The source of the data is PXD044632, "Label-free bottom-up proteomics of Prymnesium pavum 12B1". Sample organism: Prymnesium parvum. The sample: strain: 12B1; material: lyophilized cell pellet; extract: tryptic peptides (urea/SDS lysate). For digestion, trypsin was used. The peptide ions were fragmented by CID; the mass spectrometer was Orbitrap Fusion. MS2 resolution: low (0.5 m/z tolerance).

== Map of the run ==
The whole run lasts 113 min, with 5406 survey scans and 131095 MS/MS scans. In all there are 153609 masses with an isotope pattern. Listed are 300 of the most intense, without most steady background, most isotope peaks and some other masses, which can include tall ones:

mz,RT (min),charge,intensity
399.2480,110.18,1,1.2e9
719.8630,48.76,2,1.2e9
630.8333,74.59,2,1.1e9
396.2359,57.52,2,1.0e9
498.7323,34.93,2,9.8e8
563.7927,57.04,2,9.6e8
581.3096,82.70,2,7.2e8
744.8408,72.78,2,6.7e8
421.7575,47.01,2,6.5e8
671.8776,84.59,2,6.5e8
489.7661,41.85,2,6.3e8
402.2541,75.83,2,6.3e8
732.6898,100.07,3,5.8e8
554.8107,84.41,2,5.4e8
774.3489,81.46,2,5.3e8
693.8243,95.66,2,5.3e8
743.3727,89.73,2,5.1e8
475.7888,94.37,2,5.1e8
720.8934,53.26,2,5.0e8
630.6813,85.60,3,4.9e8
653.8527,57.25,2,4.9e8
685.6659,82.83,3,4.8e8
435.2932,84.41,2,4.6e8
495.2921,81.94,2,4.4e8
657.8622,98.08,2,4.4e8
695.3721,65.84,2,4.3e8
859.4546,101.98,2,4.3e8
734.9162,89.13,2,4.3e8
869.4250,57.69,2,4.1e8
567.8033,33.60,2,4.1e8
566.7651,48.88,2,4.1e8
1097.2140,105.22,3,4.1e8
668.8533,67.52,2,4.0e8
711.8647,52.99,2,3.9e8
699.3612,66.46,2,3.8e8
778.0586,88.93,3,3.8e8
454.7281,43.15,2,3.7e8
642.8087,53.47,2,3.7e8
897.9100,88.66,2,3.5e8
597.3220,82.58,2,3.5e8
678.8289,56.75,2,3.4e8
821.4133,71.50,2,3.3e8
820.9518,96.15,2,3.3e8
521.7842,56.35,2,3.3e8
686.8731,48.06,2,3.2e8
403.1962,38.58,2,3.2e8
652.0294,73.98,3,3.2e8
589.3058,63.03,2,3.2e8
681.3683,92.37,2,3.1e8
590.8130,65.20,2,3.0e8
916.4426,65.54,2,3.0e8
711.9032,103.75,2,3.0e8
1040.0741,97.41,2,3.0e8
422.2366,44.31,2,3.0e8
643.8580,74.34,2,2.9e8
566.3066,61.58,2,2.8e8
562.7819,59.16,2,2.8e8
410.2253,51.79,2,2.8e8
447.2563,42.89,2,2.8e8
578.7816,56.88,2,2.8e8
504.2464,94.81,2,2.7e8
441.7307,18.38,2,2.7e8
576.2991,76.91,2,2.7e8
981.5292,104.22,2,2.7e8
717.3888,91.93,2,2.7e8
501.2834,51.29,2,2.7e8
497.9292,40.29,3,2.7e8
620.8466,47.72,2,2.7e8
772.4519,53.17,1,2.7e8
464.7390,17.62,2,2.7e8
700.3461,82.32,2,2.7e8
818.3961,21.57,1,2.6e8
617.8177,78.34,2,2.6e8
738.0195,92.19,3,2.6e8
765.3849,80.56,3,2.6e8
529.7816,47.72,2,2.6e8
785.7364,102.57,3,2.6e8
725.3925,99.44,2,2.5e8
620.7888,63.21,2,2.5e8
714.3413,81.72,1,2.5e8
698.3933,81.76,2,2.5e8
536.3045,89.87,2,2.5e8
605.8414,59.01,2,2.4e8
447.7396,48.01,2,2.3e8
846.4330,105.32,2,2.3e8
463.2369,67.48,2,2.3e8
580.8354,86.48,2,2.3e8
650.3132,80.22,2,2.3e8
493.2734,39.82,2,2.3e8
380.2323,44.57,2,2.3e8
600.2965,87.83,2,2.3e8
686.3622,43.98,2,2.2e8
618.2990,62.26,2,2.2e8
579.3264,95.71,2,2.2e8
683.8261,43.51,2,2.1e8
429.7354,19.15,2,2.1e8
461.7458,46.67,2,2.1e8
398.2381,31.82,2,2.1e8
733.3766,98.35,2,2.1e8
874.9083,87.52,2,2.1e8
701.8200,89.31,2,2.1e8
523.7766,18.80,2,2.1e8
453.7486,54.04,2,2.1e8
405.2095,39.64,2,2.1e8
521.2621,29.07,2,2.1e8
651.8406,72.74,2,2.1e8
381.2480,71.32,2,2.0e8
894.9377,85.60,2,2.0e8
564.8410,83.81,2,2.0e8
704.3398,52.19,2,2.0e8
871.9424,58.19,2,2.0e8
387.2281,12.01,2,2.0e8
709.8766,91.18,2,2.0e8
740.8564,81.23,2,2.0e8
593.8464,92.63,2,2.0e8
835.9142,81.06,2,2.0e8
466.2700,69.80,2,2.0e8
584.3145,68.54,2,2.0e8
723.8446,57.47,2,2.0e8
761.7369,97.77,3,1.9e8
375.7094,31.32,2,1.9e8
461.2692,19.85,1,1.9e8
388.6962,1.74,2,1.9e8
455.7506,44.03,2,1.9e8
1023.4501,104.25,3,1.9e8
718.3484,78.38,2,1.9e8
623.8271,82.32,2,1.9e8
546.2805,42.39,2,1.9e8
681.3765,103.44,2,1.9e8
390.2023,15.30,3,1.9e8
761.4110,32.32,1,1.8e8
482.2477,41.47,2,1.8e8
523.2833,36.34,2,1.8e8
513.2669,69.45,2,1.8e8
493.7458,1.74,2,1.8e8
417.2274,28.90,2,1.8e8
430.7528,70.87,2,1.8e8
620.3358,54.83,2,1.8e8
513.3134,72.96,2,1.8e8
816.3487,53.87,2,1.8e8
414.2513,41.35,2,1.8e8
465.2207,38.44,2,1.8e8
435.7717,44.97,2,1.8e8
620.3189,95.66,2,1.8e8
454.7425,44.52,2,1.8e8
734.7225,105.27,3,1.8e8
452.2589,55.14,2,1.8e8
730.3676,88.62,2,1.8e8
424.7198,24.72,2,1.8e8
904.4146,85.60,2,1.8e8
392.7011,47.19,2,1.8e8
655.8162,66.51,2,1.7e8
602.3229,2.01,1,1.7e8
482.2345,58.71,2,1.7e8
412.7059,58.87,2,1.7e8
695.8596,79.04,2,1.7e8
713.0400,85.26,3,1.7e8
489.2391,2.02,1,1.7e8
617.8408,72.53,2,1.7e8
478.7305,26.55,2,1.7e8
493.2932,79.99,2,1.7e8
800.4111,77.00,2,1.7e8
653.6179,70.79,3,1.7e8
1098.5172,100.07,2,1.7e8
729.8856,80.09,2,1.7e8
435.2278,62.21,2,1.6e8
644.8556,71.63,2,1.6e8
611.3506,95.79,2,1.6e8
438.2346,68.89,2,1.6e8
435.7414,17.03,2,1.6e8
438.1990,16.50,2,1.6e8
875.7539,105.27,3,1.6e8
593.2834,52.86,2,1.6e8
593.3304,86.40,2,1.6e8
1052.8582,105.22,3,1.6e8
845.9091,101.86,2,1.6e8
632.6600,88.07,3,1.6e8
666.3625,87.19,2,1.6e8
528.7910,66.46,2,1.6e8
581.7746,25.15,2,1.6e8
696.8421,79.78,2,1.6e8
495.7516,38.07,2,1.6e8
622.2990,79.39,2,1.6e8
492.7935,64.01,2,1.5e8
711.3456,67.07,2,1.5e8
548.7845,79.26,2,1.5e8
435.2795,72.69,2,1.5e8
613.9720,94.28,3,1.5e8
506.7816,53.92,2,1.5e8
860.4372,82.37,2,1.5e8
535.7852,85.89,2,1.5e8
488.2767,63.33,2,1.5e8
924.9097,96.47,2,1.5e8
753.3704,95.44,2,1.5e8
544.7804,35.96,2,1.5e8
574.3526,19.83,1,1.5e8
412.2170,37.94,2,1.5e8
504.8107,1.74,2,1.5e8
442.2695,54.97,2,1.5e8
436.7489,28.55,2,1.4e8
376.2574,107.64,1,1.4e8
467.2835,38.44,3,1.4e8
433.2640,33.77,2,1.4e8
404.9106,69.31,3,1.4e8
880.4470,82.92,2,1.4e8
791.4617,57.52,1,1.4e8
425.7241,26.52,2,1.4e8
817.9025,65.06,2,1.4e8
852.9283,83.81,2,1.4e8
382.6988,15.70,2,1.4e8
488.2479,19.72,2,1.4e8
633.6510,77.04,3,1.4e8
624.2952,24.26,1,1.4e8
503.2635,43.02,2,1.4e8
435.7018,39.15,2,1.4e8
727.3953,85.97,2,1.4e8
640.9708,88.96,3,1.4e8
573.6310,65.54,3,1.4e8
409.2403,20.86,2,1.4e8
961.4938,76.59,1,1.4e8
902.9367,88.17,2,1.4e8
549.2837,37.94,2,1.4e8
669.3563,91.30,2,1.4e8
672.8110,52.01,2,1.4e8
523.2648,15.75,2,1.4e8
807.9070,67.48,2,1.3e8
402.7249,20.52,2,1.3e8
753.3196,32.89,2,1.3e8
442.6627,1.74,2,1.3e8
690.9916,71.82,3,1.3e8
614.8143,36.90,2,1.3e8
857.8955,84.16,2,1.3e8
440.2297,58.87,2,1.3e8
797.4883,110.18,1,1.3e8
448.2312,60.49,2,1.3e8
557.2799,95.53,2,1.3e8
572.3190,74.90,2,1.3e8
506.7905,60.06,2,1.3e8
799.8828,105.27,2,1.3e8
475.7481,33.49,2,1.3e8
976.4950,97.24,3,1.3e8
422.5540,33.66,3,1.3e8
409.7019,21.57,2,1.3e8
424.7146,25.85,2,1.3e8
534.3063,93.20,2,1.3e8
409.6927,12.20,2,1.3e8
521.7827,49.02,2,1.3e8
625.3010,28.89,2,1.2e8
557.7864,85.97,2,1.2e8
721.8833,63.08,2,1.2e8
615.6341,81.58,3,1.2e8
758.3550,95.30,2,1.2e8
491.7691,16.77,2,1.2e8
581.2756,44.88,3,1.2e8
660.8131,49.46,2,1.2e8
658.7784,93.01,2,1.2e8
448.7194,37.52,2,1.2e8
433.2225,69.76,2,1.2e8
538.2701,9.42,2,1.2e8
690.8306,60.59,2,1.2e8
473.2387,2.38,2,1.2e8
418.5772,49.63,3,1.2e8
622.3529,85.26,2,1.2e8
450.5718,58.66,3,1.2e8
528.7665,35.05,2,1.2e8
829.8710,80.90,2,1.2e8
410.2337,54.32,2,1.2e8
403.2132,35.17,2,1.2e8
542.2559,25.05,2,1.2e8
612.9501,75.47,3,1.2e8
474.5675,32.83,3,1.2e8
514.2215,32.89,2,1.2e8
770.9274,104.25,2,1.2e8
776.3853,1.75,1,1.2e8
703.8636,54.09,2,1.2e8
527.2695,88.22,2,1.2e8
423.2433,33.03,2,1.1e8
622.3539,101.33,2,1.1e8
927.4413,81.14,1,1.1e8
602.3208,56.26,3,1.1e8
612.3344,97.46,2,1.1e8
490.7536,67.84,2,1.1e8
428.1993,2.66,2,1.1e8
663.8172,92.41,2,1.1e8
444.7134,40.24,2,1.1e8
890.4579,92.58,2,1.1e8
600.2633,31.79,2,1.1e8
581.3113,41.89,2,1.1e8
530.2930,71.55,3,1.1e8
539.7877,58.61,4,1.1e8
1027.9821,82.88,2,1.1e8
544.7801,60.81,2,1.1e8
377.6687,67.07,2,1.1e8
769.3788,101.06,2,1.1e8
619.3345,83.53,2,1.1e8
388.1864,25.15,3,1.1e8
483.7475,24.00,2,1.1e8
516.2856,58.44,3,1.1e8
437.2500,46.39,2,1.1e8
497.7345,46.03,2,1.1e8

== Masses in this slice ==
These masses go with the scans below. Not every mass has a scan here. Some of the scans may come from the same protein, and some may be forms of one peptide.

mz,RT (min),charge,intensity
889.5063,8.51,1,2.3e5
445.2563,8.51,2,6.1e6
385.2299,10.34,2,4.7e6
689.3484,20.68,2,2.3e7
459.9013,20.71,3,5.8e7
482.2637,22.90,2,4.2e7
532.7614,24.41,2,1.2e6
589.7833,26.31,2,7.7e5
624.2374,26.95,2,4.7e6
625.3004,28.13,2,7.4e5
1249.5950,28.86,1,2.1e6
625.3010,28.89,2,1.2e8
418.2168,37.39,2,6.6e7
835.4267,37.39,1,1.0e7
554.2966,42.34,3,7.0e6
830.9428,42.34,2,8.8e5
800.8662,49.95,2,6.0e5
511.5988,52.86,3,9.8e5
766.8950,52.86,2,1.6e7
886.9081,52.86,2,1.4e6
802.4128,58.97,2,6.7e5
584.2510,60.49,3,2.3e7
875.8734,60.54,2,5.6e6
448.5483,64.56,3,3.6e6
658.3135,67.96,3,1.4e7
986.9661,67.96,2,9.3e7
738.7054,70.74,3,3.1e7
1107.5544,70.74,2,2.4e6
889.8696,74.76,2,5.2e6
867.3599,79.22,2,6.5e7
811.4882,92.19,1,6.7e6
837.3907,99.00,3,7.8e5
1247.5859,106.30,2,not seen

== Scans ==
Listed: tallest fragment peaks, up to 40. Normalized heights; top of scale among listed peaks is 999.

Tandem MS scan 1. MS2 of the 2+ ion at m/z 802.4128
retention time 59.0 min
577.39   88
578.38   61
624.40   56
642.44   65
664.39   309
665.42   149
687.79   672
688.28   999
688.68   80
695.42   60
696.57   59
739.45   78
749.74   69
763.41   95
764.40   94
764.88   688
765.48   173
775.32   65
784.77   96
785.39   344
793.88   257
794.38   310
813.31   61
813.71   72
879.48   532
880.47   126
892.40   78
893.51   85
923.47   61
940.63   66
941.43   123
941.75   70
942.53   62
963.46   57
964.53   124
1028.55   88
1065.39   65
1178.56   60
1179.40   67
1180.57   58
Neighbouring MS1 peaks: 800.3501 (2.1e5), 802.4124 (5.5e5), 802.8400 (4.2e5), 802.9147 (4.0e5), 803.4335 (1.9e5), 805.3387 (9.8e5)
Fragment ions:
ion	m/z
y5	577.39
b7-17	624.40
y6	664.39
y6 iso1	665.42
b8-17	695.42
y7	763.41
precursor-17^2+	794.38
y8	892.40
b10-17	923.47
b10	940.63
y9	963.46
y11	1178.56
Shortlist:
1) AVLAANTAEVSTSDVR, probability 90%
From: Uncharacterized protein (AB1Y20_008974, A0AB34K2I1)

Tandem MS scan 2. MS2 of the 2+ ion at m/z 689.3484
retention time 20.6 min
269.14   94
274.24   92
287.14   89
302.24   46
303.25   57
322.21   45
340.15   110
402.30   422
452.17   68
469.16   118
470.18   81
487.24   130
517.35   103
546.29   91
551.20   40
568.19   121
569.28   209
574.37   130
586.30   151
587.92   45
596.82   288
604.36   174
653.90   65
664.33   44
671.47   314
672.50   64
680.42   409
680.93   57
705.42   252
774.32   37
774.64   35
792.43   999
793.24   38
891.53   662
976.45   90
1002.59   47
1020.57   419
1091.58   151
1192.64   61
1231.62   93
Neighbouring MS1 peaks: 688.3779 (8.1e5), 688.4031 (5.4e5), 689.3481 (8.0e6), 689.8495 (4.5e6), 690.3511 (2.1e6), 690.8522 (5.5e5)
Fragment ions:
ion	m/z
b3-18	269.14
b3	287.14
y2	303.25
b4-18	340.15
y3	402.30
b5-18	469.16
b5	487.24
y4	517.35
y10^2+	546.29
b6-17	569.28
b6	586.30
y11-18^2+	587.92
y11^2+	596.82
y5	604.36
y12^2+	653.90
precursor-18^2+	680.42
y6	705.42
b8	774.32
y7	792.43
y7 iso1	793.24
y8	891.53
b10	976.45
y9-18	1002.59
y9	1020.57
y10	1091.58
y11	1192.64
b12	1231.62
Shortlist:
1) ANTAEVSTSDVRK, probability 99%
From: Uncharacterized protein (AB1Y20_008974, A0AB34K2I1)

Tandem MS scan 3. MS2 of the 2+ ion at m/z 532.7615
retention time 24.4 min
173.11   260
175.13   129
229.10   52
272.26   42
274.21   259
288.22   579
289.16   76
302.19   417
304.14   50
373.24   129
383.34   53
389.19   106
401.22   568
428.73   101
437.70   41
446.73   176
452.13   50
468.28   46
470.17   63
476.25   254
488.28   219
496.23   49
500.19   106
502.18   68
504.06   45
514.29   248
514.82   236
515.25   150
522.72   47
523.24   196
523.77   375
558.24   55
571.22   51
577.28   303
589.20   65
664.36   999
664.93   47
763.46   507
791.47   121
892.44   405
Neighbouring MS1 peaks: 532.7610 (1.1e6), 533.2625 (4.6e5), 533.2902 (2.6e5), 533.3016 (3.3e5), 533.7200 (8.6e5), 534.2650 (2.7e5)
Against scan 1, this peptide measures about 539.30 Da lighter. Shared peaks include scan 1's y5, y6, y7 and y8. Moved by the same mass: that scan's b10 to 401.22 (b4 here).
Fragment ions:
ion	m/z
b2	173.11
y1	175.13
y2	274.21
b3	302.19
a4	373.24
b4-18	383.34
y3	389.19
b4	401.22
y8-18^2+	437.70
y8^2+	446.73
b5-18	470.17
y4	476.25
b5	488.28
precursor-18^2+	523.77
b6-18	571.22
y5	577.28
b6	589.20
y6	664.36
y7	763.46
b8	791.47
y8	892.44
Shortlist:
1) TAEVSTSDVR, probability 99%
From: Uncharacterized protein (AB1Y20_008974, A0AB34K2I1)

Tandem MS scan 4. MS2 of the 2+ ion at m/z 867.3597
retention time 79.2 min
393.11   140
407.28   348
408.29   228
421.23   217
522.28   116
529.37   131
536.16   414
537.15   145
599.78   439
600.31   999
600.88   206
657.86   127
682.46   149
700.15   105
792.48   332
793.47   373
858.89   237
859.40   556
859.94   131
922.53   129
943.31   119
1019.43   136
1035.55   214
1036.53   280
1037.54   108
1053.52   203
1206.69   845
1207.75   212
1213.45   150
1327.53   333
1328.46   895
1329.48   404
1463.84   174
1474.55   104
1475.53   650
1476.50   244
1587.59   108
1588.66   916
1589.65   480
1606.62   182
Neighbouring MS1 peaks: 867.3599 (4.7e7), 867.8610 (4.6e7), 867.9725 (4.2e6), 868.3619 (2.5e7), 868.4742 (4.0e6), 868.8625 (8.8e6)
Fragment ions:
ion	m/z
a3	393.11
y3	407.28
b3	421.23
y4	522.28
b4	536.16
b4 iso1	537.15
y9^2+	599.78
y6	792.48
y8	1035.55
b10	1327.53
b11	1474.55
b12	1587.59
Shortlist:
1) C(pyrocam)NYDYNENRDFLK, probability 70%
From: Uncharacterized protein (AB1Y20_008974, A0AB34K2I1), if the peptide is right

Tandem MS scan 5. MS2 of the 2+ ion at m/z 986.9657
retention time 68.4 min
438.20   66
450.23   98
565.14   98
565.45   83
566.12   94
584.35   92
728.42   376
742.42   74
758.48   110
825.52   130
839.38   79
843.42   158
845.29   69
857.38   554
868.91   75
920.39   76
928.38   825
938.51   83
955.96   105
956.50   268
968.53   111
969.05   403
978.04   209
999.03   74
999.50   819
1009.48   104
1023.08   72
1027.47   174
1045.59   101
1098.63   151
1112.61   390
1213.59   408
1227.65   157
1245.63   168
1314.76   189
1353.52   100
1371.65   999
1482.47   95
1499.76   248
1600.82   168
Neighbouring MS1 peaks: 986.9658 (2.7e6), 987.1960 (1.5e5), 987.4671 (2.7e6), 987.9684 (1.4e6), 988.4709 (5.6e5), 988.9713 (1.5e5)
Fragment ions:
ion	m/z
y4	450.23
y5	565.14
b6-18	584.35
y6	728.42
b8-18	742.42
y7-18	839.38
b9-18	843.42
y7	857.38
y8	928.38
b10-18	956.50
precursor-18^2+	978.04
y9	999.50
b11	1045.59
b12-18	1098.63
y10	1112.61
y11	1213.59
b13-18	1227.65
b13	1245.63
y12	1314.76
y13	1371.65
y14	1499.76
y15	1600.82
Shortlist:
1) LSATTQGTTLAAEYDTDSK, probability 99%
From: Uncharacterized protein (AB1Y20_008974, A0AB34K2I1)

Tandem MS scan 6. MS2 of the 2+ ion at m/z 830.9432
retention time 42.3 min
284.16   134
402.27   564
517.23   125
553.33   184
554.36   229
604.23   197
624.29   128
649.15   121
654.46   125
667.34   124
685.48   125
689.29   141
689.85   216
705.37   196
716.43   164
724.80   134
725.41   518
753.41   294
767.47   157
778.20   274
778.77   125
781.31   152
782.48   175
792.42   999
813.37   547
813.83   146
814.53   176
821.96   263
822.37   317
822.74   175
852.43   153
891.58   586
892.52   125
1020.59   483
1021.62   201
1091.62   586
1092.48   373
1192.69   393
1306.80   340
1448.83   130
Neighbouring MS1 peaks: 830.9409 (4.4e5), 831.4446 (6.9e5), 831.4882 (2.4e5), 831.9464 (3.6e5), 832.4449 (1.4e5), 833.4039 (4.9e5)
Relative to scan 2, the neutral mass is about 283.19 Da heavier. Shared peaks include scan 2's y3, y4, y6, y7, y8, y9, y10 and y11.
Fragment ions:
ion	m/z
b3	284.16
y3	402.27
y4	517.23
b6-17	553.33
b7-17	624.29
y13^2+	689.29
y6	705.37
y14^2+	724.80
b8-17	753.41
y7	792.42
precursor-18^2+	822.37
b9-17	852.43
y8	891.58
y8 iso1	892.52
y9	1020.59
y9 iso1	1021.62
y10	1091.62
y10 iso1	1092.48
y11	1192.69
y12	1306.80
y14	1448.83
Shortlist:
1) VLAANTAEVSTSDVRK, probability 99%
From: Uncharacterized protein (AB1Y20_008974, A0AB34K2I1)

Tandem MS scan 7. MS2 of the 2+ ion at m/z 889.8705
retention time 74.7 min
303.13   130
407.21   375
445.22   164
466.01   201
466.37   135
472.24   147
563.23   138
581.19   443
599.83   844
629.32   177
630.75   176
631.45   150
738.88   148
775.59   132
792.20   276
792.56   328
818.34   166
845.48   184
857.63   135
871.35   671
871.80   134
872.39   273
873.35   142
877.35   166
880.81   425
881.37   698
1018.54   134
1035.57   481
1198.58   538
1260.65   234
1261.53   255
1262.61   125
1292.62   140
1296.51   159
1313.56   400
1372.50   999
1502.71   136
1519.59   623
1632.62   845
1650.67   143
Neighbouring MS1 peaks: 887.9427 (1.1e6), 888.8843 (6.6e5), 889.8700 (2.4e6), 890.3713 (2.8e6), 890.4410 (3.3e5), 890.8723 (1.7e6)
Fragment ions:
ion	m/z
b2	303.13
y3	407.21
b3	466.01
b4-18	563.23
b4	581.19
y9^2+	599.83
b9^2+	629.32
y11^2+	738.88
y6	792.56
precursor-18^2+	880.81
y8-17	1018.54
y8	1035.57
y9	1198.58
y10-17	1296.51
y10	1313.56
b10	1372.50
b11	1519.59
b12	1632.62
Shortlist:
1) (fo)-C(cam)NYDYNENRDFLK, probability 90%
From: Uncharacterized protein (AB1Y20_008974, A0AB34K2I1)

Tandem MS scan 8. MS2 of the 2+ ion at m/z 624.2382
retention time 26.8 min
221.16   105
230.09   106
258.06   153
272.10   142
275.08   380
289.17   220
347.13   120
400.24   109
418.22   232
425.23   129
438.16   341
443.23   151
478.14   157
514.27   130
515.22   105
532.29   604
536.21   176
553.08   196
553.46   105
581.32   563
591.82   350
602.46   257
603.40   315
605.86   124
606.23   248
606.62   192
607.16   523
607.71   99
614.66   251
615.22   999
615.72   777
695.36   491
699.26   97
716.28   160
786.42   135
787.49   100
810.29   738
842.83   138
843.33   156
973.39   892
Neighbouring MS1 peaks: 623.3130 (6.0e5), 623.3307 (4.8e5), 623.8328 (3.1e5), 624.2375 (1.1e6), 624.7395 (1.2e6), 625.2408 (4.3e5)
Fragment ions:
ion	m/z
b2-17	258.06
y2-17	272.10
b2	275.08
y2	289.17
y3-18	400.24
y3	418.22
b3	438.16
y4-18	514.27
y4	532.29
b4-17	536.21
b4	553.08
precursor-18^2+	615.22
y5	695.36
b5-17	699.26
b5	716.28
y6	810.29
y7	973.39
Shortlist:
1) C(cam)NYDYNENR, probability 99%
From: Uncharacterized protein (AB1Y20_008974, A0AB34K2I1)

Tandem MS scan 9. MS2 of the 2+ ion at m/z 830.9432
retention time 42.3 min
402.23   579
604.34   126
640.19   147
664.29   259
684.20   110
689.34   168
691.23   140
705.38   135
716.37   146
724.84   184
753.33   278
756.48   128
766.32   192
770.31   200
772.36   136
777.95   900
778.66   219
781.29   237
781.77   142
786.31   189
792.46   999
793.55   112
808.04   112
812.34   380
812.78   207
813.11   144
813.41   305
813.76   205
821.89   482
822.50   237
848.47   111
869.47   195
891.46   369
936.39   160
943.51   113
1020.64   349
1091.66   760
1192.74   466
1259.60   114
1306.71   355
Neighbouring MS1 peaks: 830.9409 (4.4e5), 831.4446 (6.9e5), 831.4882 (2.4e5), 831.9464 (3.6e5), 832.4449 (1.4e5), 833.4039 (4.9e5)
Same precursor as scan 6 and at about the same time. Recurring here: that scan's y7, y8, y9, y10, y11, y12, y13^2+ and y14^2+.
Fragment ions:
ion	m/z
y3	402.23
y5	604.34
y13^2+	689.34
y6	705.38
y14^2+	724.84
b8-17	753.33
b8	770.31
y15^2+	781.77
y7	792.46
y7 iso1	793.55
precursor-18^2+	821.89
b9	869.47
y8	891.46
y9	1020.64
y10	1091.66
y11	1192.74
b13	1259.60
y12	1306.71
Shortlist:
1) VLAANTAEVSTSDVRK, probability 99%
From: Uncharacterized protein (AB1Y20_008974, A0AB34K2I1)

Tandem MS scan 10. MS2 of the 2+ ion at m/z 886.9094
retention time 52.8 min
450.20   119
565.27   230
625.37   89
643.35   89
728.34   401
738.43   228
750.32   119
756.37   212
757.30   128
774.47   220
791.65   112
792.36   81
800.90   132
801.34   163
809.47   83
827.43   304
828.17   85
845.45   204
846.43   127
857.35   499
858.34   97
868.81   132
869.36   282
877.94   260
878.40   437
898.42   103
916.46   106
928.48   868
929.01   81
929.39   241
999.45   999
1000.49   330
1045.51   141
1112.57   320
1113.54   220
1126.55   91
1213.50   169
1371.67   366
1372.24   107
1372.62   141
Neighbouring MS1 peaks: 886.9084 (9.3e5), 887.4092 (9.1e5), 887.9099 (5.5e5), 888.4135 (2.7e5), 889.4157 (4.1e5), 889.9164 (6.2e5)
Compared with scan 5, the neutral mass is about 200.11 Da lighter. Shared peaks include that scan's y5, y6, y7, y8, y9, y10, y11 and y13. Moved by the same mass: that scan's b11 to 845.45 (b9 here), b13 to 1045.51 (b11 here).
Fragment ions:
ion	m/z
y4	450.20
y5	565.27
b7-18	643.35
y6	728.34
y14^2+	750.32
b8-18	756.37
b8-18 iso1	757.30
b8	774.47
y15^2+	800.90
b9-18	827.43
b9	845.45
b9 iso1	846.43
y7	857.35
y7 iso1	858.34
precursor-18^2+	878.40
b10-18	898.42
b10	916.46
y8	928.48
y9	999.45
y9 iso1	1000.49
b11	1045.51
y10	1112.57
y10 iso1	1113.54
y11	1213.50
y13	1371.67
Shortlist:
1) ATTQGTTLAAEYDTDSK, probability 99%
From: Uncharacterized protein (AB1Y20_008974, A0AB34K2I1)

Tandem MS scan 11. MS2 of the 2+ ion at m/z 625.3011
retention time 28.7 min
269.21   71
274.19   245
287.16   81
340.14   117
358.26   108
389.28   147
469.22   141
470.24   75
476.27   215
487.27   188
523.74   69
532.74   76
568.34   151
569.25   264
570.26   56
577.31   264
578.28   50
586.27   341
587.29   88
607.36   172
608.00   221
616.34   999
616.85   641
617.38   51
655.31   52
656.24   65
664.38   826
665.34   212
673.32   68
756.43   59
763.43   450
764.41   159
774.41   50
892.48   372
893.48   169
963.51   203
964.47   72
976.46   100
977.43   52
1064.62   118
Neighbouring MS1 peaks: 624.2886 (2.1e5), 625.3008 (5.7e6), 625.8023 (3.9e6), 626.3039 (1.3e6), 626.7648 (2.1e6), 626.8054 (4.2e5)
Relative to scan 2, the neutral mass is about 128.09 Da lighter. Shared peaks include scan 2's b3, b5, b6, b8 and b10. Shifted by that mass: scan 2's y3 to 274.19 (y2 here), y4 to 389.28 (y3 here), y5 to 476.27 (y4 here), y6 to 577.31 (y5 here), y7 to 664.38 (y6 here).
Fragment ions:
ion	m/z
b3-18	269.21
y2	274.19
b3	287.16
b4-18	340.14
b4	358.26
y3	389.28
b5-18	469.22
y4	476.27
b5	487.27
y10^2+	532.74
b6-18	568.34
b6-17	569.25
b6-17 iso1	570.26
y5	577.31
y5 iso1	578.28
b6	586.27
b6 iso1	587.29
precursor-18^2+	616.34
b7-18	655.31
b7-17	656.24
y6	664.38
y6 iso1	665.34
b7	673.32
b8-18	756.43
y7	763.43
y7 iso1	764.41
b8	774.41
y8	892.48
y8 iso1	893.48
y9	963.51
y9 iso1	964.47
b10	976.46
b10 iso1	977.43
y10	1064.62
Shortlist:
1) ANTAEVSTSDVR, probability 99%
From: Uncharacterized protein (AB1Y20_008974, A0AB34K2I1)

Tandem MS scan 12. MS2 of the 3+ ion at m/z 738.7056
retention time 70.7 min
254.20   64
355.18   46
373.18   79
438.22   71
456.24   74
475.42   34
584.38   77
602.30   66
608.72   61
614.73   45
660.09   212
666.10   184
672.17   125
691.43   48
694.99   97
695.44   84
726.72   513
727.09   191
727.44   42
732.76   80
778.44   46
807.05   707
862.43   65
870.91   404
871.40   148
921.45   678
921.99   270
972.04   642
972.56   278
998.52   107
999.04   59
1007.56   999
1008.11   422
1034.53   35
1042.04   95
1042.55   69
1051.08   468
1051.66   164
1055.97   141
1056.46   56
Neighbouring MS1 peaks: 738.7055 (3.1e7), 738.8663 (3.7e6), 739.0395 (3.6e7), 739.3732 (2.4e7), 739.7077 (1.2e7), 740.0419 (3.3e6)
Fragment ions:
ion	m/z
b3-18	254.20
b4-18	355.18
b4	373.18
b5-18	456.24
y4	475.42
b6-18	584.38
b6	602.30
y19^3+	672.17
y6	691.43
precursor-18^3+	732.76
y14^2+	778.44
y15^2+	807.05
y16^2+	871.40
y17^2+	921.45
y18^2+	972.04
y19-18^2+	998.52
y19^2+	1007.56
b20^2+	1034.53
y20-18^2+	1042.04
y20^2+	1051.08
Shortlist:
1) LSATTQGTTLAAEYDTDSKLK, probability 99%
From: Uncharacterized protein (AB1Y20_008974, A0AB34K2I1)

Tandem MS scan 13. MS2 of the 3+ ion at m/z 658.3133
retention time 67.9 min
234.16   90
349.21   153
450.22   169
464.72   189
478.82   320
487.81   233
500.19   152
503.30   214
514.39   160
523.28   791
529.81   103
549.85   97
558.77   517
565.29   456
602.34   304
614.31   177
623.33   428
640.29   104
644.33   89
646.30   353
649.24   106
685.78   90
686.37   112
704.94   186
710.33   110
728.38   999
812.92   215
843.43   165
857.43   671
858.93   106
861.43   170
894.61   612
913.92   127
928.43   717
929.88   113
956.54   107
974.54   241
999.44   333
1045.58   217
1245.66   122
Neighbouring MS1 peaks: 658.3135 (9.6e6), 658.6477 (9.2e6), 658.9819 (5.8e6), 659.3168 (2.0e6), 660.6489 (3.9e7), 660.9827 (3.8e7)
Same neutral mass as scan 5, at another charge and at about the same time. Shared peaks include scan 5's b11, b13, y4, y5, y6, y7, y8 and y9.
Fragment ions:
ion	m/z
y2	234.16
y3	349.21
y4	450.22
y8^2+	464.72
b10-18^2+	478.82
b10^2+	487.81
y9^2+	500.19
b11-18^2+	514.39
b11^2+	523.28
b12-18^2+	549.85
b12^2+	558.77
y5	565.29
b6	602.34
b13-18^2+	614.31
b13^2+	623.33
y13^2+	686.37
b14^2+	704.94
y6-18	710.33
y6	728.38
b16^2+	812.92
b9-18	843.43
y7	857.43
b9	861.43
b18^2+	913.92
y8	928.43
b10-18	956.54
b10	974.54
y9	999.44
b11	1045.58
b13	1245.66
Shortlist:
1) LSATTQGTTLAAEYDTDSK, probability 99%
From: Uncharacterized protein (AB1Y20_008974, A0AB34K2I1)

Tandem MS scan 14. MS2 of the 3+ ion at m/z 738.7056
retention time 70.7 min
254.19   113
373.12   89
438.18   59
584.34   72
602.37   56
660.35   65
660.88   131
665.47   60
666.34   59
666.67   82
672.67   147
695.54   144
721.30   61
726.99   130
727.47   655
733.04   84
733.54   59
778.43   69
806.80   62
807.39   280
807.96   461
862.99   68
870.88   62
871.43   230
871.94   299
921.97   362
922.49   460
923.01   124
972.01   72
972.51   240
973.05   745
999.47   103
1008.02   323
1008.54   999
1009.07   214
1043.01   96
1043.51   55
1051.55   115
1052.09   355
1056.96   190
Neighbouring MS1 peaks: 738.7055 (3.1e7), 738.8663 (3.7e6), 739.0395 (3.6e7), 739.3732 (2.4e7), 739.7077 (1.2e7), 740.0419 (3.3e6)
The same precursor as scan 12 and at about the same time. Recurring here: scan 12's b4, b6, y14^2+, y15^2+, y16^2+ and y18^2+.
Fragment ions:
ion	m/z
b3-18	254.19
b4	373.12
b6-18	584.34
b6	602.37
precursor-18^3+	733.04
y14^2+	778.43
y15^2+	807.39
y16^2+	871.43
y18^2+	972.01
Shortlist:
1) LSATTQGTTLAAEYDTDSKLK, probability 90%
From: Uncharacterized protein (AB1Y20_008974, A0AB34K2I1)

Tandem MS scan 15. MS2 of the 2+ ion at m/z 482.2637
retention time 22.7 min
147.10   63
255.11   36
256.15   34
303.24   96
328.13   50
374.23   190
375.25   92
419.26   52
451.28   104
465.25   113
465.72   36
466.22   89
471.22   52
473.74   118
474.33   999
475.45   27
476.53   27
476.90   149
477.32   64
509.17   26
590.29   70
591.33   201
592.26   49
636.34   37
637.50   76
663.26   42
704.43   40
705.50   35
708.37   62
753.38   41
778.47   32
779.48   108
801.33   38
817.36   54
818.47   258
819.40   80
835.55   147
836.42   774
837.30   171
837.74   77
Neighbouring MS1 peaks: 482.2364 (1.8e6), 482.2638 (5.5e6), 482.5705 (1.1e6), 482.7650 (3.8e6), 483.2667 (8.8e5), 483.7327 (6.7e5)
Fragment ions:
ion	m/z
y1	147.10
b4	328.13
y3	374.23
y4-18	471.22
b6	590.29
y5	636.34
b7	704.43
y7	778.47
y8-17	818.47
y8-17 iso1	819.40
y8	835.55
Shortlist:
1) KGAAFDNIK, probability 99%
From: Uncharacterized protein (AB1Y20_008974, A0AB34K2I1)

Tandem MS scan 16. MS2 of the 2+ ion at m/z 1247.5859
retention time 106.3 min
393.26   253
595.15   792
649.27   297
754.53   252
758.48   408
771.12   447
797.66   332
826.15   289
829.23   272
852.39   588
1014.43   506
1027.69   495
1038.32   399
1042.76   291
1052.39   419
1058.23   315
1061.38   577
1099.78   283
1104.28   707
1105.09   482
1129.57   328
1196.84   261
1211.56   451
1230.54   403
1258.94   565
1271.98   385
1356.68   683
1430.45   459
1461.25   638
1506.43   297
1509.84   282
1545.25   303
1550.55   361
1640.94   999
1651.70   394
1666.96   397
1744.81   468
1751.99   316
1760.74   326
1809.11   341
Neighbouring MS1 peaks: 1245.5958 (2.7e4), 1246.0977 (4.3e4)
Fragment ions:
ion	m/z
y5	595.15
b14	1430.45
y14	1509.84
y15	1640.94
Shortlist:
1) DVNLQGNLMEGSGDDLQLAYDVK, probability 90%
From: Uncharacterized protein (AB1Y20_008974, A0AB34K2I1)

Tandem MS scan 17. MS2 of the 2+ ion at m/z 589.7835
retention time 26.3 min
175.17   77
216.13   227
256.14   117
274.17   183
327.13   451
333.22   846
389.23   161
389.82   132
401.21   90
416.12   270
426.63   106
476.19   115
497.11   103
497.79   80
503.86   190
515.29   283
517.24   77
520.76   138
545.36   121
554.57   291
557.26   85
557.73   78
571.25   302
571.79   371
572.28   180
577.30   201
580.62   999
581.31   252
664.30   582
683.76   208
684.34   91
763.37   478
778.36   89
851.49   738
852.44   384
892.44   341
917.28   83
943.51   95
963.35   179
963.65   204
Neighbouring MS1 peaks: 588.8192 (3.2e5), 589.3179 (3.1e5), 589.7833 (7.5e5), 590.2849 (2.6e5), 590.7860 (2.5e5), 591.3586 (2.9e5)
Relative to scan 11, this peptide measures about 71.04 Da lighter. The peaks in common include scan 11's y2, y3, y4, y5, y6, y7, y8 and y9. Moved by the same mass: scan 11's b3 to 216.13 (b2 here), b5 to 416.12 (b4 here), b6 to 515.29 (b5 here).
Fragment ions:
ion	m/z
y1	175.17
b2	216.13
y2-18	256.14
y2	274.17
y3	389.23
b4	416.12
y4	476.19
b5	515.29
y5	577.30
precursor-18^2+	580.62
y6	664.30
y7	763.37
y8	892.44
y9	963.35
Shortlist:
1) NTAEVSTSDVR, probability 99%
From: Uncharacterized protein (AB1Y20_008974, A0AB34K2I1)

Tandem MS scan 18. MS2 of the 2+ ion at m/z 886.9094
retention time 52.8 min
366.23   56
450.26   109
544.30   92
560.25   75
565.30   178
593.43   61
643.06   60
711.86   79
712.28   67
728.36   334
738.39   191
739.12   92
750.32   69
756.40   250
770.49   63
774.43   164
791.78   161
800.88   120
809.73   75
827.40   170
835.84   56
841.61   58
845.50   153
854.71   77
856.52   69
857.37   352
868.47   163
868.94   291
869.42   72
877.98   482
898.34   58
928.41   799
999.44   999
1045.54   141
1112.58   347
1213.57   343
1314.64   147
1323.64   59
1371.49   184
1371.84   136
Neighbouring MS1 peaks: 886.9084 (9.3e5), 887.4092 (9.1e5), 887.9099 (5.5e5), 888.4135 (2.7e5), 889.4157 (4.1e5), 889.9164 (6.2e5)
Same precursor as scan 10 and at about the same time. Shared peaks include that scan's y7, y8, y9, y10, y11, y13, y14^2+ and y15^2+.
Fragment ions:
ion	m/z
y4	450.26
b6	560.25
y5	565.30
y6	728.36
y14^2+	750.32
b8-18	756.40
b8	774.43
y15^2+	800.88
b9-18	827.40
b9	845.50
y7	857.37
precursor-18^2+	877.98
y8	928.41
y9	999.44
b11	1045.54
y10	1112.58
y11	1213.57
y12	1314.64
b13	1323.64
y13	1371.49
Shortlist:
1) ATTQGTTLAAEYDTDSK, probability 99%
From: Uncharacterized protein (AB1Y20_008974, A0AB34K2I1)

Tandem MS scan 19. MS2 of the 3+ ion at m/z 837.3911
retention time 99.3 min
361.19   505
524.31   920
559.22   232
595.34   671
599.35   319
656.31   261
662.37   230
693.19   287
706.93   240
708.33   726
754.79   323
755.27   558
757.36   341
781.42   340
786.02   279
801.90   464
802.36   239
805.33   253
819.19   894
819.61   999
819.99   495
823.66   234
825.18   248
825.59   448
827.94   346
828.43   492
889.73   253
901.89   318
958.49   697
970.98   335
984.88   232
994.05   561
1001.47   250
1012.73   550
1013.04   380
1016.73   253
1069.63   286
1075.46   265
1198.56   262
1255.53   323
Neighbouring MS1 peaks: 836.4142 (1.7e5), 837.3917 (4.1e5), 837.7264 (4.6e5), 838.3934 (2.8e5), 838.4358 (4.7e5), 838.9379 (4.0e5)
Fragment ions:
ion	m/z
y3	361.19
y4	524.31
y5	595.34
y12^2+	662.37
y6	708.33
y14^2+	755.27
b15^2+	781.42
b17^2+	901.89
b18^2+	958.49
y18^2+	970.98
b19-18^2+	984.88
b19^2+	994.05
b9	1001.47
b20^2+	1075.46
y22^2+	1198.56
Shortlist:
1) DVNLQGNLM(ox)EGSGDDLQLAYDVK, probability 90%
From: Uncharacterized protein (AB1Y20_008974, A0AB34K2I1)

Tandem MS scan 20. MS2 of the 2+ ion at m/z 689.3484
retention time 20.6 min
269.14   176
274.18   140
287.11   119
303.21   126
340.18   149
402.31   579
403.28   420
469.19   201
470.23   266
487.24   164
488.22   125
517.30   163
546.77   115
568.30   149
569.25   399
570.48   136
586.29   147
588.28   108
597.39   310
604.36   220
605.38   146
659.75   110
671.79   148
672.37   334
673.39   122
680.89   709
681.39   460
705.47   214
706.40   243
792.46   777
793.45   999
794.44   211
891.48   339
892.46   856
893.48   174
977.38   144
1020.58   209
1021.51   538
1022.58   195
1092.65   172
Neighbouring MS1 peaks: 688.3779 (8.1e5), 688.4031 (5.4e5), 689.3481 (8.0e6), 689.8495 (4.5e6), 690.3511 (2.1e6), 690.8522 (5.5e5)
Same precursor as scan 2 and at about the same time. Shared peaks include scan 2's y3, y4, y5, y6, y7, y8, y9 and y10^2+.
Fragment ions:
ion	m/z
b3-18	269.14
b3	287.11
y2	303.21
b4-18	340.18
y3	402.31
b5-18	469.19
b5-17	470.23
b5	487.24
y4	517.30
y10^2+	546.77
b6-18	568.30
b6-17	569.25
b6	586.29
y5	604.36
y6	705.47
y7	792.46
y8	891.48
y9	1020.58
Shortlist:
1) ANTAEVSTSDVRK, probability 99%
From: Uncharacterized protein (AB1Y20_008974, A0AB34K2I1)

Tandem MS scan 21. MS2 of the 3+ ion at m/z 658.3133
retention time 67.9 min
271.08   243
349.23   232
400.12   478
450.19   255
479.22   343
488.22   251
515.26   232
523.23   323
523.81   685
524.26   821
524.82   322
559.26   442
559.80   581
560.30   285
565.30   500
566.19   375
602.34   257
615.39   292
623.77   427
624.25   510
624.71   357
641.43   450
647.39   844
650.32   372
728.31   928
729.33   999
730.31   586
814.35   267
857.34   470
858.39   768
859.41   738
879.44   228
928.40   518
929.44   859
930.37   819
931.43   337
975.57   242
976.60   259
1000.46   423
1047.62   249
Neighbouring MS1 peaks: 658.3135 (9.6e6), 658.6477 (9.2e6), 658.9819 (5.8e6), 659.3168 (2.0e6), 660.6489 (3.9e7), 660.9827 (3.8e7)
The same precursor as scan 13 and at about the same time. Recurring here: that scan's b12^2+, b13^2+, y3, y4, y5, y6, y7 and y8.
Fragment ions:
ion	m/z
y3	349.23
y4	450.19
b10^2+	488.22
b11^2+	523.23
b12^2+	559.26
y5	565.30
b6	602.34
b13^2+	623.77
y6	728.31
y7	857.34
y8	928.40
Shortlist:
1) LSATTQGTTLAAEYDTDSK, probability 90%
From: Uncharacterized protein (AB1Y20_008974, A0AB34K2I1)

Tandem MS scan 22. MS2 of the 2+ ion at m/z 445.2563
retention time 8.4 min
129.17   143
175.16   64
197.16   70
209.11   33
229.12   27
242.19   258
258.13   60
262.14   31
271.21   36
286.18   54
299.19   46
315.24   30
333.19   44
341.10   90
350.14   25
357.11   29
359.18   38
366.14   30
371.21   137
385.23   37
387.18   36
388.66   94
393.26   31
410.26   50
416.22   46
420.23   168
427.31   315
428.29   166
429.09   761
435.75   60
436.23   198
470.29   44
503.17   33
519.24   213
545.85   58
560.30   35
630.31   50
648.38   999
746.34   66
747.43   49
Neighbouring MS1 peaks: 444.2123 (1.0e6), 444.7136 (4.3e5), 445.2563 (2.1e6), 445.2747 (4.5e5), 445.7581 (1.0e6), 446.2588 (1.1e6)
Fragment ions:
ion	m/z
y1	175.16
b2	242.19
y2	262.14
y3	333.19
b3	371.21
y7^2+	388.66
y4	420.23
precursor-18^2+	436.23
b4	470.29
y5	519.24
y6-18	630.31
y6	648.38
Shortlist:
1) LKEVSASR, probability 99%
From: Uncharacterized protein (AB1Y20_008974, A0AB34K2I1)

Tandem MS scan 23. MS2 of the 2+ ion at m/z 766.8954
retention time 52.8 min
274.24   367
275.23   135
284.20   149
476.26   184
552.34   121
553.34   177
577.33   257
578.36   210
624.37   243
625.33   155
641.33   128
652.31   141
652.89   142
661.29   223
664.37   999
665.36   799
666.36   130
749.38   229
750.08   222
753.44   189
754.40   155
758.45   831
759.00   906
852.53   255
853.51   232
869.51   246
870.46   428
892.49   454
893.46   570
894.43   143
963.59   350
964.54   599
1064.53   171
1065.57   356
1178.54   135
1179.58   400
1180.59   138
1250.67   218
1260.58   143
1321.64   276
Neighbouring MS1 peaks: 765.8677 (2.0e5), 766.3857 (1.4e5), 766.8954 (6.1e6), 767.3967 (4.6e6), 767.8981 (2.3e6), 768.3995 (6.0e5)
Against scan 1, the neutral mass is about 71.03 Da lighter. Shared peaks include scan 1's y5, y6, y8, y9 and y11. Moved by the same mass: that scan's b10 to 869.51 (b9 here).
Fragment ions:
ion	m/z
y2	274.24
b3	284.20
y4	476.26
b6-18	552.34
b6-17	553.34
y5	577.33
b7-17	624.37
b7	641.33
y6	664.37
b8-17	753.44
b9-17	852.53
b9	869.51
y8	892.49
y9	963.59
y10	1064.53
y11	1178.54
Shortlist:
1) VLAANTAEVSTSDVR, probability 99%
From: Uncharacterized protein (AB1Y20_008974, A0AB34K2I1)

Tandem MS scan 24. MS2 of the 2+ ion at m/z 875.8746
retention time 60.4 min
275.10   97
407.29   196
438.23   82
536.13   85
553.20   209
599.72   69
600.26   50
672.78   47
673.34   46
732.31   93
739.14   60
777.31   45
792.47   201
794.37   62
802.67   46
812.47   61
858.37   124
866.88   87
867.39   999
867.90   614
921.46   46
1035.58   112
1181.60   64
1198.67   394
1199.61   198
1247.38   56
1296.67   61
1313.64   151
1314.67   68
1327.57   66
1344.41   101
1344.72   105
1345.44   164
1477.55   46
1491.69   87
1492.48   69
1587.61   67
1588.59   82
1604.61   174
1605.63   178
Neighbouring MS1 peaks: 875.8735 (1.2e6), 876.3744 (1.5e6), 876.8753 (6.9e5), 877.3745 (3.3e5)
Relative to scan 7, this peptide measures about 27.99 Da lighter. Recurring here: scan 7's y3, y6, y8, y9, y9^2+, y10 and y11^2+. Moved by the same mass: scan 7's b2 to 275.10, b3 to 438.23, b4 to 553.20, b10 to 1344.72, b11 to 1491.69.
Fragment ions:
ion	m/z
b2	275.10
y3	407.29
b3	438.23
b4-17	536.13
b4	553.20
y9^2+	599.72
b10^2+	672.78
y11^2+	739.14
y6	792.47
b6-18	812.47
precursor-18^2+	866.88
y7	921.46
y8	1035.58
y9-17	1181.60
y9	1198.67
y9 iso1	1199.61
y10-17	1296.67
y10	1313.64
y10 iso1	1314.67
b10-17	1327.57
b10	1344.72
b11	1491.69
b12-17	1587.61
b12-17 iso1	1588.59
b12	1604.61
b12 iso1	1605.63
Shortlist:
1) C(cam)NYDYNENRDFLK, probability 99%
From: Uncharacterized protein (AB1Y20_008974, A0AB34K2I1)

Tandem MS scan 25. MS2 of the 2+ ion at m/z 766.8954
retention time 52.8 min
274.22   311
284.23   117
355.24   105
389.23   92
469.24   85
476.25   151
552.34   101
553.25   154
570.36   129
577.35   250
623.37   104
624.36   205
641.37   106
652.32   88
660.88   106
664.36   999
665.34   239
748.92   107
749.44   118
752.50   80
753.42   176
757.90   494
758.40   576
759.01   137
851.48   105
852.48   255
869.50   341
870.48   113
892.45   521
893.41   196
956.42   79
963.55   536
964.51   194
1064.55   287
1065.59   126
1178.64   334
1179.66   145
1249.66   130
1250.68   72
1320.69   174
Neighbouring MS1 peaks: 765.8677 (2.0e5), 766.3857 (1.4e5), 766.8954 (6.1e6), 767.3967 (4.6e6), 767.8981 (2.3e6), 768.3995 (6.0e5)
The same precursor as scan 23 and at about the same time. Recurring here: scan 23's y2, y4, y5, y6, y8, y9, y10 and y11.
Fragment ions:
ion	m/z
y2	274.22
b3	284.23
b4	355.24
y3	389.23
b5	469.24
y4	476.25
b6-18	552.34
b6-17	553.25
b6	570.36
y5	577.35
b7-18	623.37
b7-17	624.36
b7	641.37
y13^2+	660.88
y6	664.36
y6 iso1	665.34
b8-18	752.50
b8-17	753.42
precursor-18^2+	757.90
b9-18	851.48
b9-17	852.48
b9	869.50
b9 iso1	870.48
y8	892.45
y8 iso1	893.41
b10	956.42
y9	963.55
y9 iso1	964.51
y10	1064.55
y10 iso1	1065.59
y11	1178.64
y11 iso1	1179.66
y12	1249.66
y12 iso1	1250.68
y13	1320.69
Shortlist:
1) VLAANTAEVSTSDVR, probability 99%
From: Uncharacterized protein (AB1Y20_008974, A0AB34K2I1)

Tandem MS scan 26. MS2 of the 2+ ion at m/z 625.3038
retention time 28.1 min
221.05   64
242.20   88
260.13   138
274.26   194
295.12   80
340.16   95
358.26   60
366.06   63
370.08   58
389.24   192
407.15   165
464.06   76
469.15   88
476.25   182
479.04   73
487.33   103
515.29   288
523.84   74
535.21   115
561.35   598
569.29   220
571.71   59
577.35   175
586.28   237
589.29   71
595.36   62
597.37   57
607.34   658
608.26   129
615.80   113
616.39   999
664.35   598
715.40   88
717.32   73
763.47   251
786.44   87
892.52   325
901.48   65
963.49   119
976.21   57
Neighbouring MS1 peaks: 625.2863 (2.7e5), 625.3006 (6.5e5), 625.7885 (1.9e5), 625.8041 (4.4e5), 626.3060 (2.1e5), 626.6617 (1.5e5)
The same precursor as scan 11. Recurring here: that scan's y2, y3, y4, y5, y6, y7, y8 and y9.
Fragment ions:
ion	m/z
y2	274.26
b4-18	340.16
b4	358.26
y3	389.24
b5-18	469.15
y4	476.25
b5	487.33
y10-18^2+	523.84
b6-17	569.29
y5	577.35
b6	586.28
precursor-18^2+	616.39
y6	664.35
y7	763.47
y8	892.52
y9	963.49
Shortlist:
1) ANTAEVSTSDVR, probability 99%
From: Uncharacterized protein (AB1Y20_008974, A0AB34K2I1)

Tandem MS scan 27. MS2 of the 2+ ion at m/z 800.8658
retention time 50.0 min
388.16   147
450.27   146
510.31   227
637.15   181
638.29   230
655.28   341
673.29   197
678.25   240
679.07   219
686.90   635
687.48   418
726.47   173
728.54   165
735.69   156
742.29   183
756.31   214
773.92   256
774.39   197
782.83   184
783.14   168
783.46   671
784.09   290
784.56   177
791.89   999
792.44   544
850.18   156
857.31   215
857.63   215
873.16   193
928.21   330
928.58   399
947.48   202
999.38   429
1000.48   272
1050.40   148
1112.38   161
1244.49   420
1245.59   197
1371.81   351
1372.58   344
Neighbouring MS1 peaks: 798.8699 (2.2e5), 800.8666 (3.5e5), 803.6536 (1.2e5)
Against scan 10, the neutral mass is about 172.09 Da lighter. The peaks in common include that scan's y4, y7, y8, y9, y10 and y13. Shifted by that mass: that scan's b9 to 673.29 (b7 here), b11 to 873.16 (b9 here).
Fragment ions:
ion	m/z
b4	388.16
y4	450.27
b7-18	655.28
b7	673.29
b8-18	726.47
precursor-18^2+	791.89
y7	857.31
b9	873.16
y8	928.58
y9	999.38
y9 iso1	1000.48
y10	1112.38
y13	1371.81
Shortlist:
1) TQGTTLAAEYDTDSK, probability 99%
From: Uncharacterized protein (AB1Y20_008974, A0AB34K2I1)

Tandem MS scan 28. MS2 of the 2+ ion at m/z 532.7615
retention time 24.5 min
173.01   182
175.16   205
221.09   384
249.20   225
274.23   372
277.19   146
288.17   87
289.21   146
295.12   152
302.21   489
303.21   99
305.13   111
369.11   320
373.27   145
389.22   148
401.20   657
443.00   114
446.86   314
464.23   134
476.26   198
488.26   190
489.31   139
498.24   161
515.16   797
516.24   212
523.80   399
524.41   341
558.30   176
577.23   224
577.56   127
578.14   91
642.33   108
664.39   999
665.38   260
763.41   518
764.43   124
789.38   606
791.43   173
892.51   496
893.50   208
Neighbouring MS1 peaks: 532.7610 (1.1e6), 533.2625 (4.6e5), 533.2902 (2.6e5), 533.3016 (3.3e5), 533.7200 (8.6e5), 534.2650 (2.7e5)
Same precursor as scan 3 and at about the same time. The peaks in common include that scan's y2, y3, y4, y5, y6, y7, y8 and y8^2+.
Fragment ions:
ion	m/z
b2	173.01
y1	175.16
y2	274.23
y5^2+	289.21
b3	302.21
a4	373.27
y3	389.22
b4	401.20
y8^2+	446.86
y4	476.26
b5	488.26
precursor-18^2+	523.80
y5	577.23
y6	664.39
y6 iso1	665.38
y7	763.41
y7 iso1	764.43
b8	791.43
y8	892.51
y8 iso1	893.50
Shortlist:
1) TAEVSTSDVR, probability 99%
From: Uncharacterized protein (AB1Y20_008974, A0AB34K2I1)

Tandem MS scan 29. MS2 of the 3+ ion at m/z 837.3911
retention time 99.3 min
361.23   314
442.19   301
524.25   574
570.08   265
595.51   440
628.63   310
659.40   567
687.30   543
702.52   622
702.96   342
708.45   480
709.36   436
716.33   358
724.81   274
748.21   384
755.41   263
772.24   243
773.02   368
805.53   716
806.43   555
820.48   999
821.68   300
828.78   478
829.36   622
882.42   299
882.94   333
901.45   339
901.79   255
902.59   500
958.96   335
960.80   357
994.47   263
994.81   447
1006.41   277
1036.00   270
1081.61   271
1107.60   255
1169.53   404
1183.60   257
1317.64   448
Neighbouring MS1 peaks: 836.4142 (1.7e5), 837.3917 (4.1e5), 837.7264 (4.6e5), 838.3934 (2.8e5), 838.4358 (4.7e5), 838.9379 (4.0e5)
The same precursor as scan 19 and at about the same time. Recurring here: scan 19's b17^2+, y3, y4, y5, y6 and y14^2+.
Fragment ions:
ion	m/z
y3	361.23
b4	442.19
y4	524.25
b5	570.08
y5	595.51
y6	708.45
y14^2+	755.41
b15-18^2+	772.24
b17^2+	901.79
Shortlist:
1) DVNLQGNLM(ox)EGSGDDLQLAYDVK, probability 90%
From: Uncharacterized protein (AB1Y20_008974, A0AB34K2I1)

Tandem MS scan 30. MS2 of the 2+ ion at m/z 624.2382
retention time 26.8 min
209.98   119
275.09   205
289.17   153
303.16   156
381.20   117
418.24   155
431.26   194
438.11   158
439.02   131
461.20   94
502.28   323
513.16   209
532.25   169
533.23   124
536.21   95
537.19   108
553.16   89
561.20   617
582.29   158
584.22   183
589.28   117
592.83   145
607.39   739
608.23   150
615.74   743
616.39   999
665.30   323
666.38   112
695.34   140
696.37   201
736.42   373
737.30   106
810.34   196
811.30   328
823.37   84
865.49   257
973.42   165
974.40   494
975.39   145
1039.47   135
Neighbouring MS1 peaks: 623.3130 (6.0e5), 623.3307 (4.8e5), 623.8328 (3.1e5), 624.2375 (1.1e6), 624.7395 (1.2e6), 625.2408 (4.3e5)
Same precursor as scan 8 and at about the same time. The peaks in common include scan 8's b3, b4, y2, y3, y4, y5, y6 and y7.
Fragment ions:
ion	m/z
b2	275.09
y2	289.17
y3	418.24
b3	438.11
y4	532.25
b4-17	536.21
b4	553.16
y5	695.34
y6	810.34
y7	973.42
Shortlist:
1) C(cam)NYDYNENR, probability 99%
From: Uncharacterized protein (AB1Y20_008974, A0AB34K2I1)

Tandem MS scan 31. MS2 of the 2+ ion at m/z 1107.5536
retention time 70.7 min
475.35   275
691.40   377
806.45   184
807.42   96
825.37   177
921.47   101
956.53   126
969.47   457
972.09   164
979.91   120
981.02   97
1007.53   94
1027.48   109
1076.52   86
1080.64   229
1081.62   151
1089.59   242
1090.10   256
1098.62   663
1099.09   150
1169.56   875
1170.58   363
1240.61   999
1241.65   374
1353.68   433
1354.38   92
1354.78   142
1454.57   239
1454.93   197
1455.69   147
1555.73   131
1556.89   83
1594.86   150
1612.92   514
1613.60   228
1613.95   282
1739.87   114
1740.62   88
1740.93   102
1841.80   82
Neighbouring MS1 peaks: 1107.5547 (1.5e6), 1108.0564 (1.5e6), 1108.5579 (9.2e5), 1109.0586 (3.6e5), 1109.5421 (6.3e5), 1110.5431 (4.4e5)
The same neutral mass as scan 12, in a different charge state and at about the same time. Recurring here: scan 12's y4, y6, y17^2+, y18^2+ and y19^2+.
Fragment ions:
ion	m/z
y4	475.35
y6	691.40
y7	806.45
y7 iso1	807.42
y17^2+	921.47
b10-18	956.53
y8	969.47
y18^2+	972.09
y19^2+	1007.53
b11-18	1027.48
y10	1169.56
y10 iso1	1170.58
y11	1240.61
y11 iso1	1241.65
y12	1353.68
y13	1454.93
y14	1555.73
y14 iso1	1556.89
y15-18	1594.86
y15	1612.92
b17	1739.87
y17	1841.80
Shortlist:
1) LSATTQGTTLAAEYDTDSKLK, probability 99%
From: Uncharacterized protein (AB1Y20_008974, A0AB34K2I1)

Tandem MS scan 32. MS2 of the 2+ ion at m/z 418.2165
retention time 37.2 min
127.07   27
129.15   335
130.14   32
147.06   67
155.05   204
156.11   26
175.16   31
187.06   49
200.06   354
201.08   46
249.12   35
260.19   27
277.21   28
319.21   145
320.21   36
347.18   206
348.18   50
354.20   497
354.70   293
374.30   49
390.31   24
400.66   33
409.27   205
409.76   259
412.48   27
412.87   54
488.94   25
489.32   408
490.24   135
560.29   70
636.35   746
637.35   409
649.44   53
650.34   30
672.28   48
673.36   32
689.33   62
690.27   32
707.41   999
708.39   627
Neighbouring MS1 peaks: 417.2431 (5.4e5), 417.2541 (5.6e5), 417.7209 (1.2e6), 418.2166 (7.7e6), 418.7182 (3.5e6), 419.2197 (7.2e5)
Compared with scan 15, the neutral mass is about 128.09 Da lighter. The peaks in common include scan 15's y1, y3 and y5. Shifted by that mass: scan 15's b4 to 200.06 (b3 here), y8 to 707.41 (y6 here).
Fragment ions:
ion	m/z
b2 or y1-18	129.15
y1	147.06
b3	200.06
y2	260.19
b4	347.18
y6^2+	354.20
y3	374.30
precursor-18^2+	409.27
y4	489.32
y4 iso1	490.24
y5	636.35
y5 iso1	637.35
b7-17	672.28
y6	707.41
Shortlist:
1) GAAFDNIK, probability 99%
From: Uncharacterized protein (AB1Y20_008974, A0AB34K2I1)

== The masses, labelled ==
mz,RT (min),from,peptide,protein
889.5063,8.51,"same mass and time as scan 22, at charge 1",LKEVSASR,Uncharacterized protein (A0AB34K2I1)
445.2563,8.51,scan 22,LKEVSASR,Uncharacterized protein (A0AB34K2I1)
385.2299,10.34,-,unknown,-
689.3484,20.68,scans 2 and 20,ANTAEVSTSDVRK,Uncharacterized protein (A0AB34K2I1)
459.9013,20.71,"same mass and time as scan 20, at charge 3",ANTAEVSTSDVRK,Uncharacterized protein (A0AB34K2I1)
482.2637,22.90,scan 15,KGAAFDNIK,Uncharacterized protein (A0AB34K2I1)
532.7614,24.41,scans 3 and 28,TAEVSTSDVR,Uncharacterized protein (A0AB34K2I1)
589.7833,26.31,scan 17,NTAEVSTSDVR,Uncharacterized protein (A0AB34K2I1)
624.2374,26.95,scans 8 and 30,C(cam)NYDYNENR,Uncharacterized protein (A0AB34K2I1)
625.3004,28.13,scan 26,ANTAEVSTSDVR,Uncharacterized protein (A0AB34K2I1)
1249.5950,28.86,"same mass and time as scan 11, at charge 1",ANTAEVSTSDVR,Uncharacterized protein (A0AB34K2I1)
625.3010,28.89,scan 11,ANTAEVSTSDVR,Uncharacterized protein (A0AB34K2I1)
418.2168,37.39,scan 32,GAAFDNIK,Uncharacterized protein (A0AB34K2I1)
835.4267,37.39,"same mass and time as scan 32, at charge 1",GAAFDNIK,Uncharacterized protein (A0AB34K2I1)
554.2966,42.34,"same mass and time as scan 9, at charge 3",VLAANTAEVSTSDVRK,Uncharacterized protein (A0AB34K2I1)
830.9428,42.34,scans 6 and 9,VLAANTAEVSTSDVRK,Uncharacterized protein (A0AB34K2I1)
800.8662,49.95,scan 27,TQGTTLAAEYDTDSK,Uncharacterized protein (A0AB34K2I1)
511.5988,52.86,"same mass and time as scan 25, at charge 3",VLAANTAEVSTSDVR,Uncharacterized protein (A0AB34K2I1)
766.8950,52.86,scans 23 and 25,VLAANTAEVSTSDVR,Uncharacterized protein (A0AB34K2I1)
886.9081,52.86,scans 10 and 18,ATTQGTTLAAEYDTDSK,Uncharacterized protein (A0AB34K2I1)
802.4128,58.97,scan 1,AVLAANTAEVSTSDVR,Uncharacterized protein (A0AB34K2I1)
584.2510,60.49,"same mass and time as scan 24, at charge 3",C(cam)NYDYNENRDFLK,Uncharacterized protein (A0AB34K2I1)
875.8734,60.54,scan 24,C(cam)NYDYNENRDFLK,Uncharacterized protein (A0AB34K2I1)
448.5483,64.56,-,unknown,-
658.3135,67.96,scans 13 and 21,LSATTQGTTLAAEYDTDSK,Uncharacterized protein (A0AB34K2I1)
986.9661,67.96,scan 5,LSATTQGTTLAAEYDTDSK,Uncharacterized protein (A0AB34K2I1)
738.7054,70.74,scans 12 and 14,LSATTQGTTLAAEYDTDSKLK,Uncharacterized protein (A0AB34K2I1)
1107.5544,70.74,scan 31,LSATTQGTTLAAEYDTDSKLK,Uncharacterized protein (A0AB34K2I1)
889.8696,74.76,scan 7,(fo)-C(cam)NYDYNENRDFLK,Uncharacterized protein (A0AB34K2I1)
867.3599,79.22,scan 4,C(pyrocam)NYDYNENRDFLK (uncertain),"Uncharacterized protein (A0AB34K2I1), if the peptide is right"
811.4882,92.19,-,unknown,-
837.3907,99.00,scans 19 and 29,DVNLQGNLM(ox)EGSGDDLQLAYDVK,Uncharacterized protein (A0AB34K2I1)
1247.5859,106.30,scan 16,DVNLQGNLMEGSGDDLQLAYDVK,Uncharacterized protein (A0AB34K2I1)

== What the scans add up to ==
- Scans 1, 2, 3, 5, 6, 7, 8, 9, 10, 11, 12, 13, 14, 15, 16, 17, 18, 19, 20, 21, 22, 23, 24, 25, 26, 27, 28, 29, 30, 31 and 32: 17 peptides of Uncharacterized protein (AB1Y20_008974, A0AB34K2I1). These scans cover residues 11-35, 53-88 and 100-126 of its 245 residues. Scan 4 may belong here too.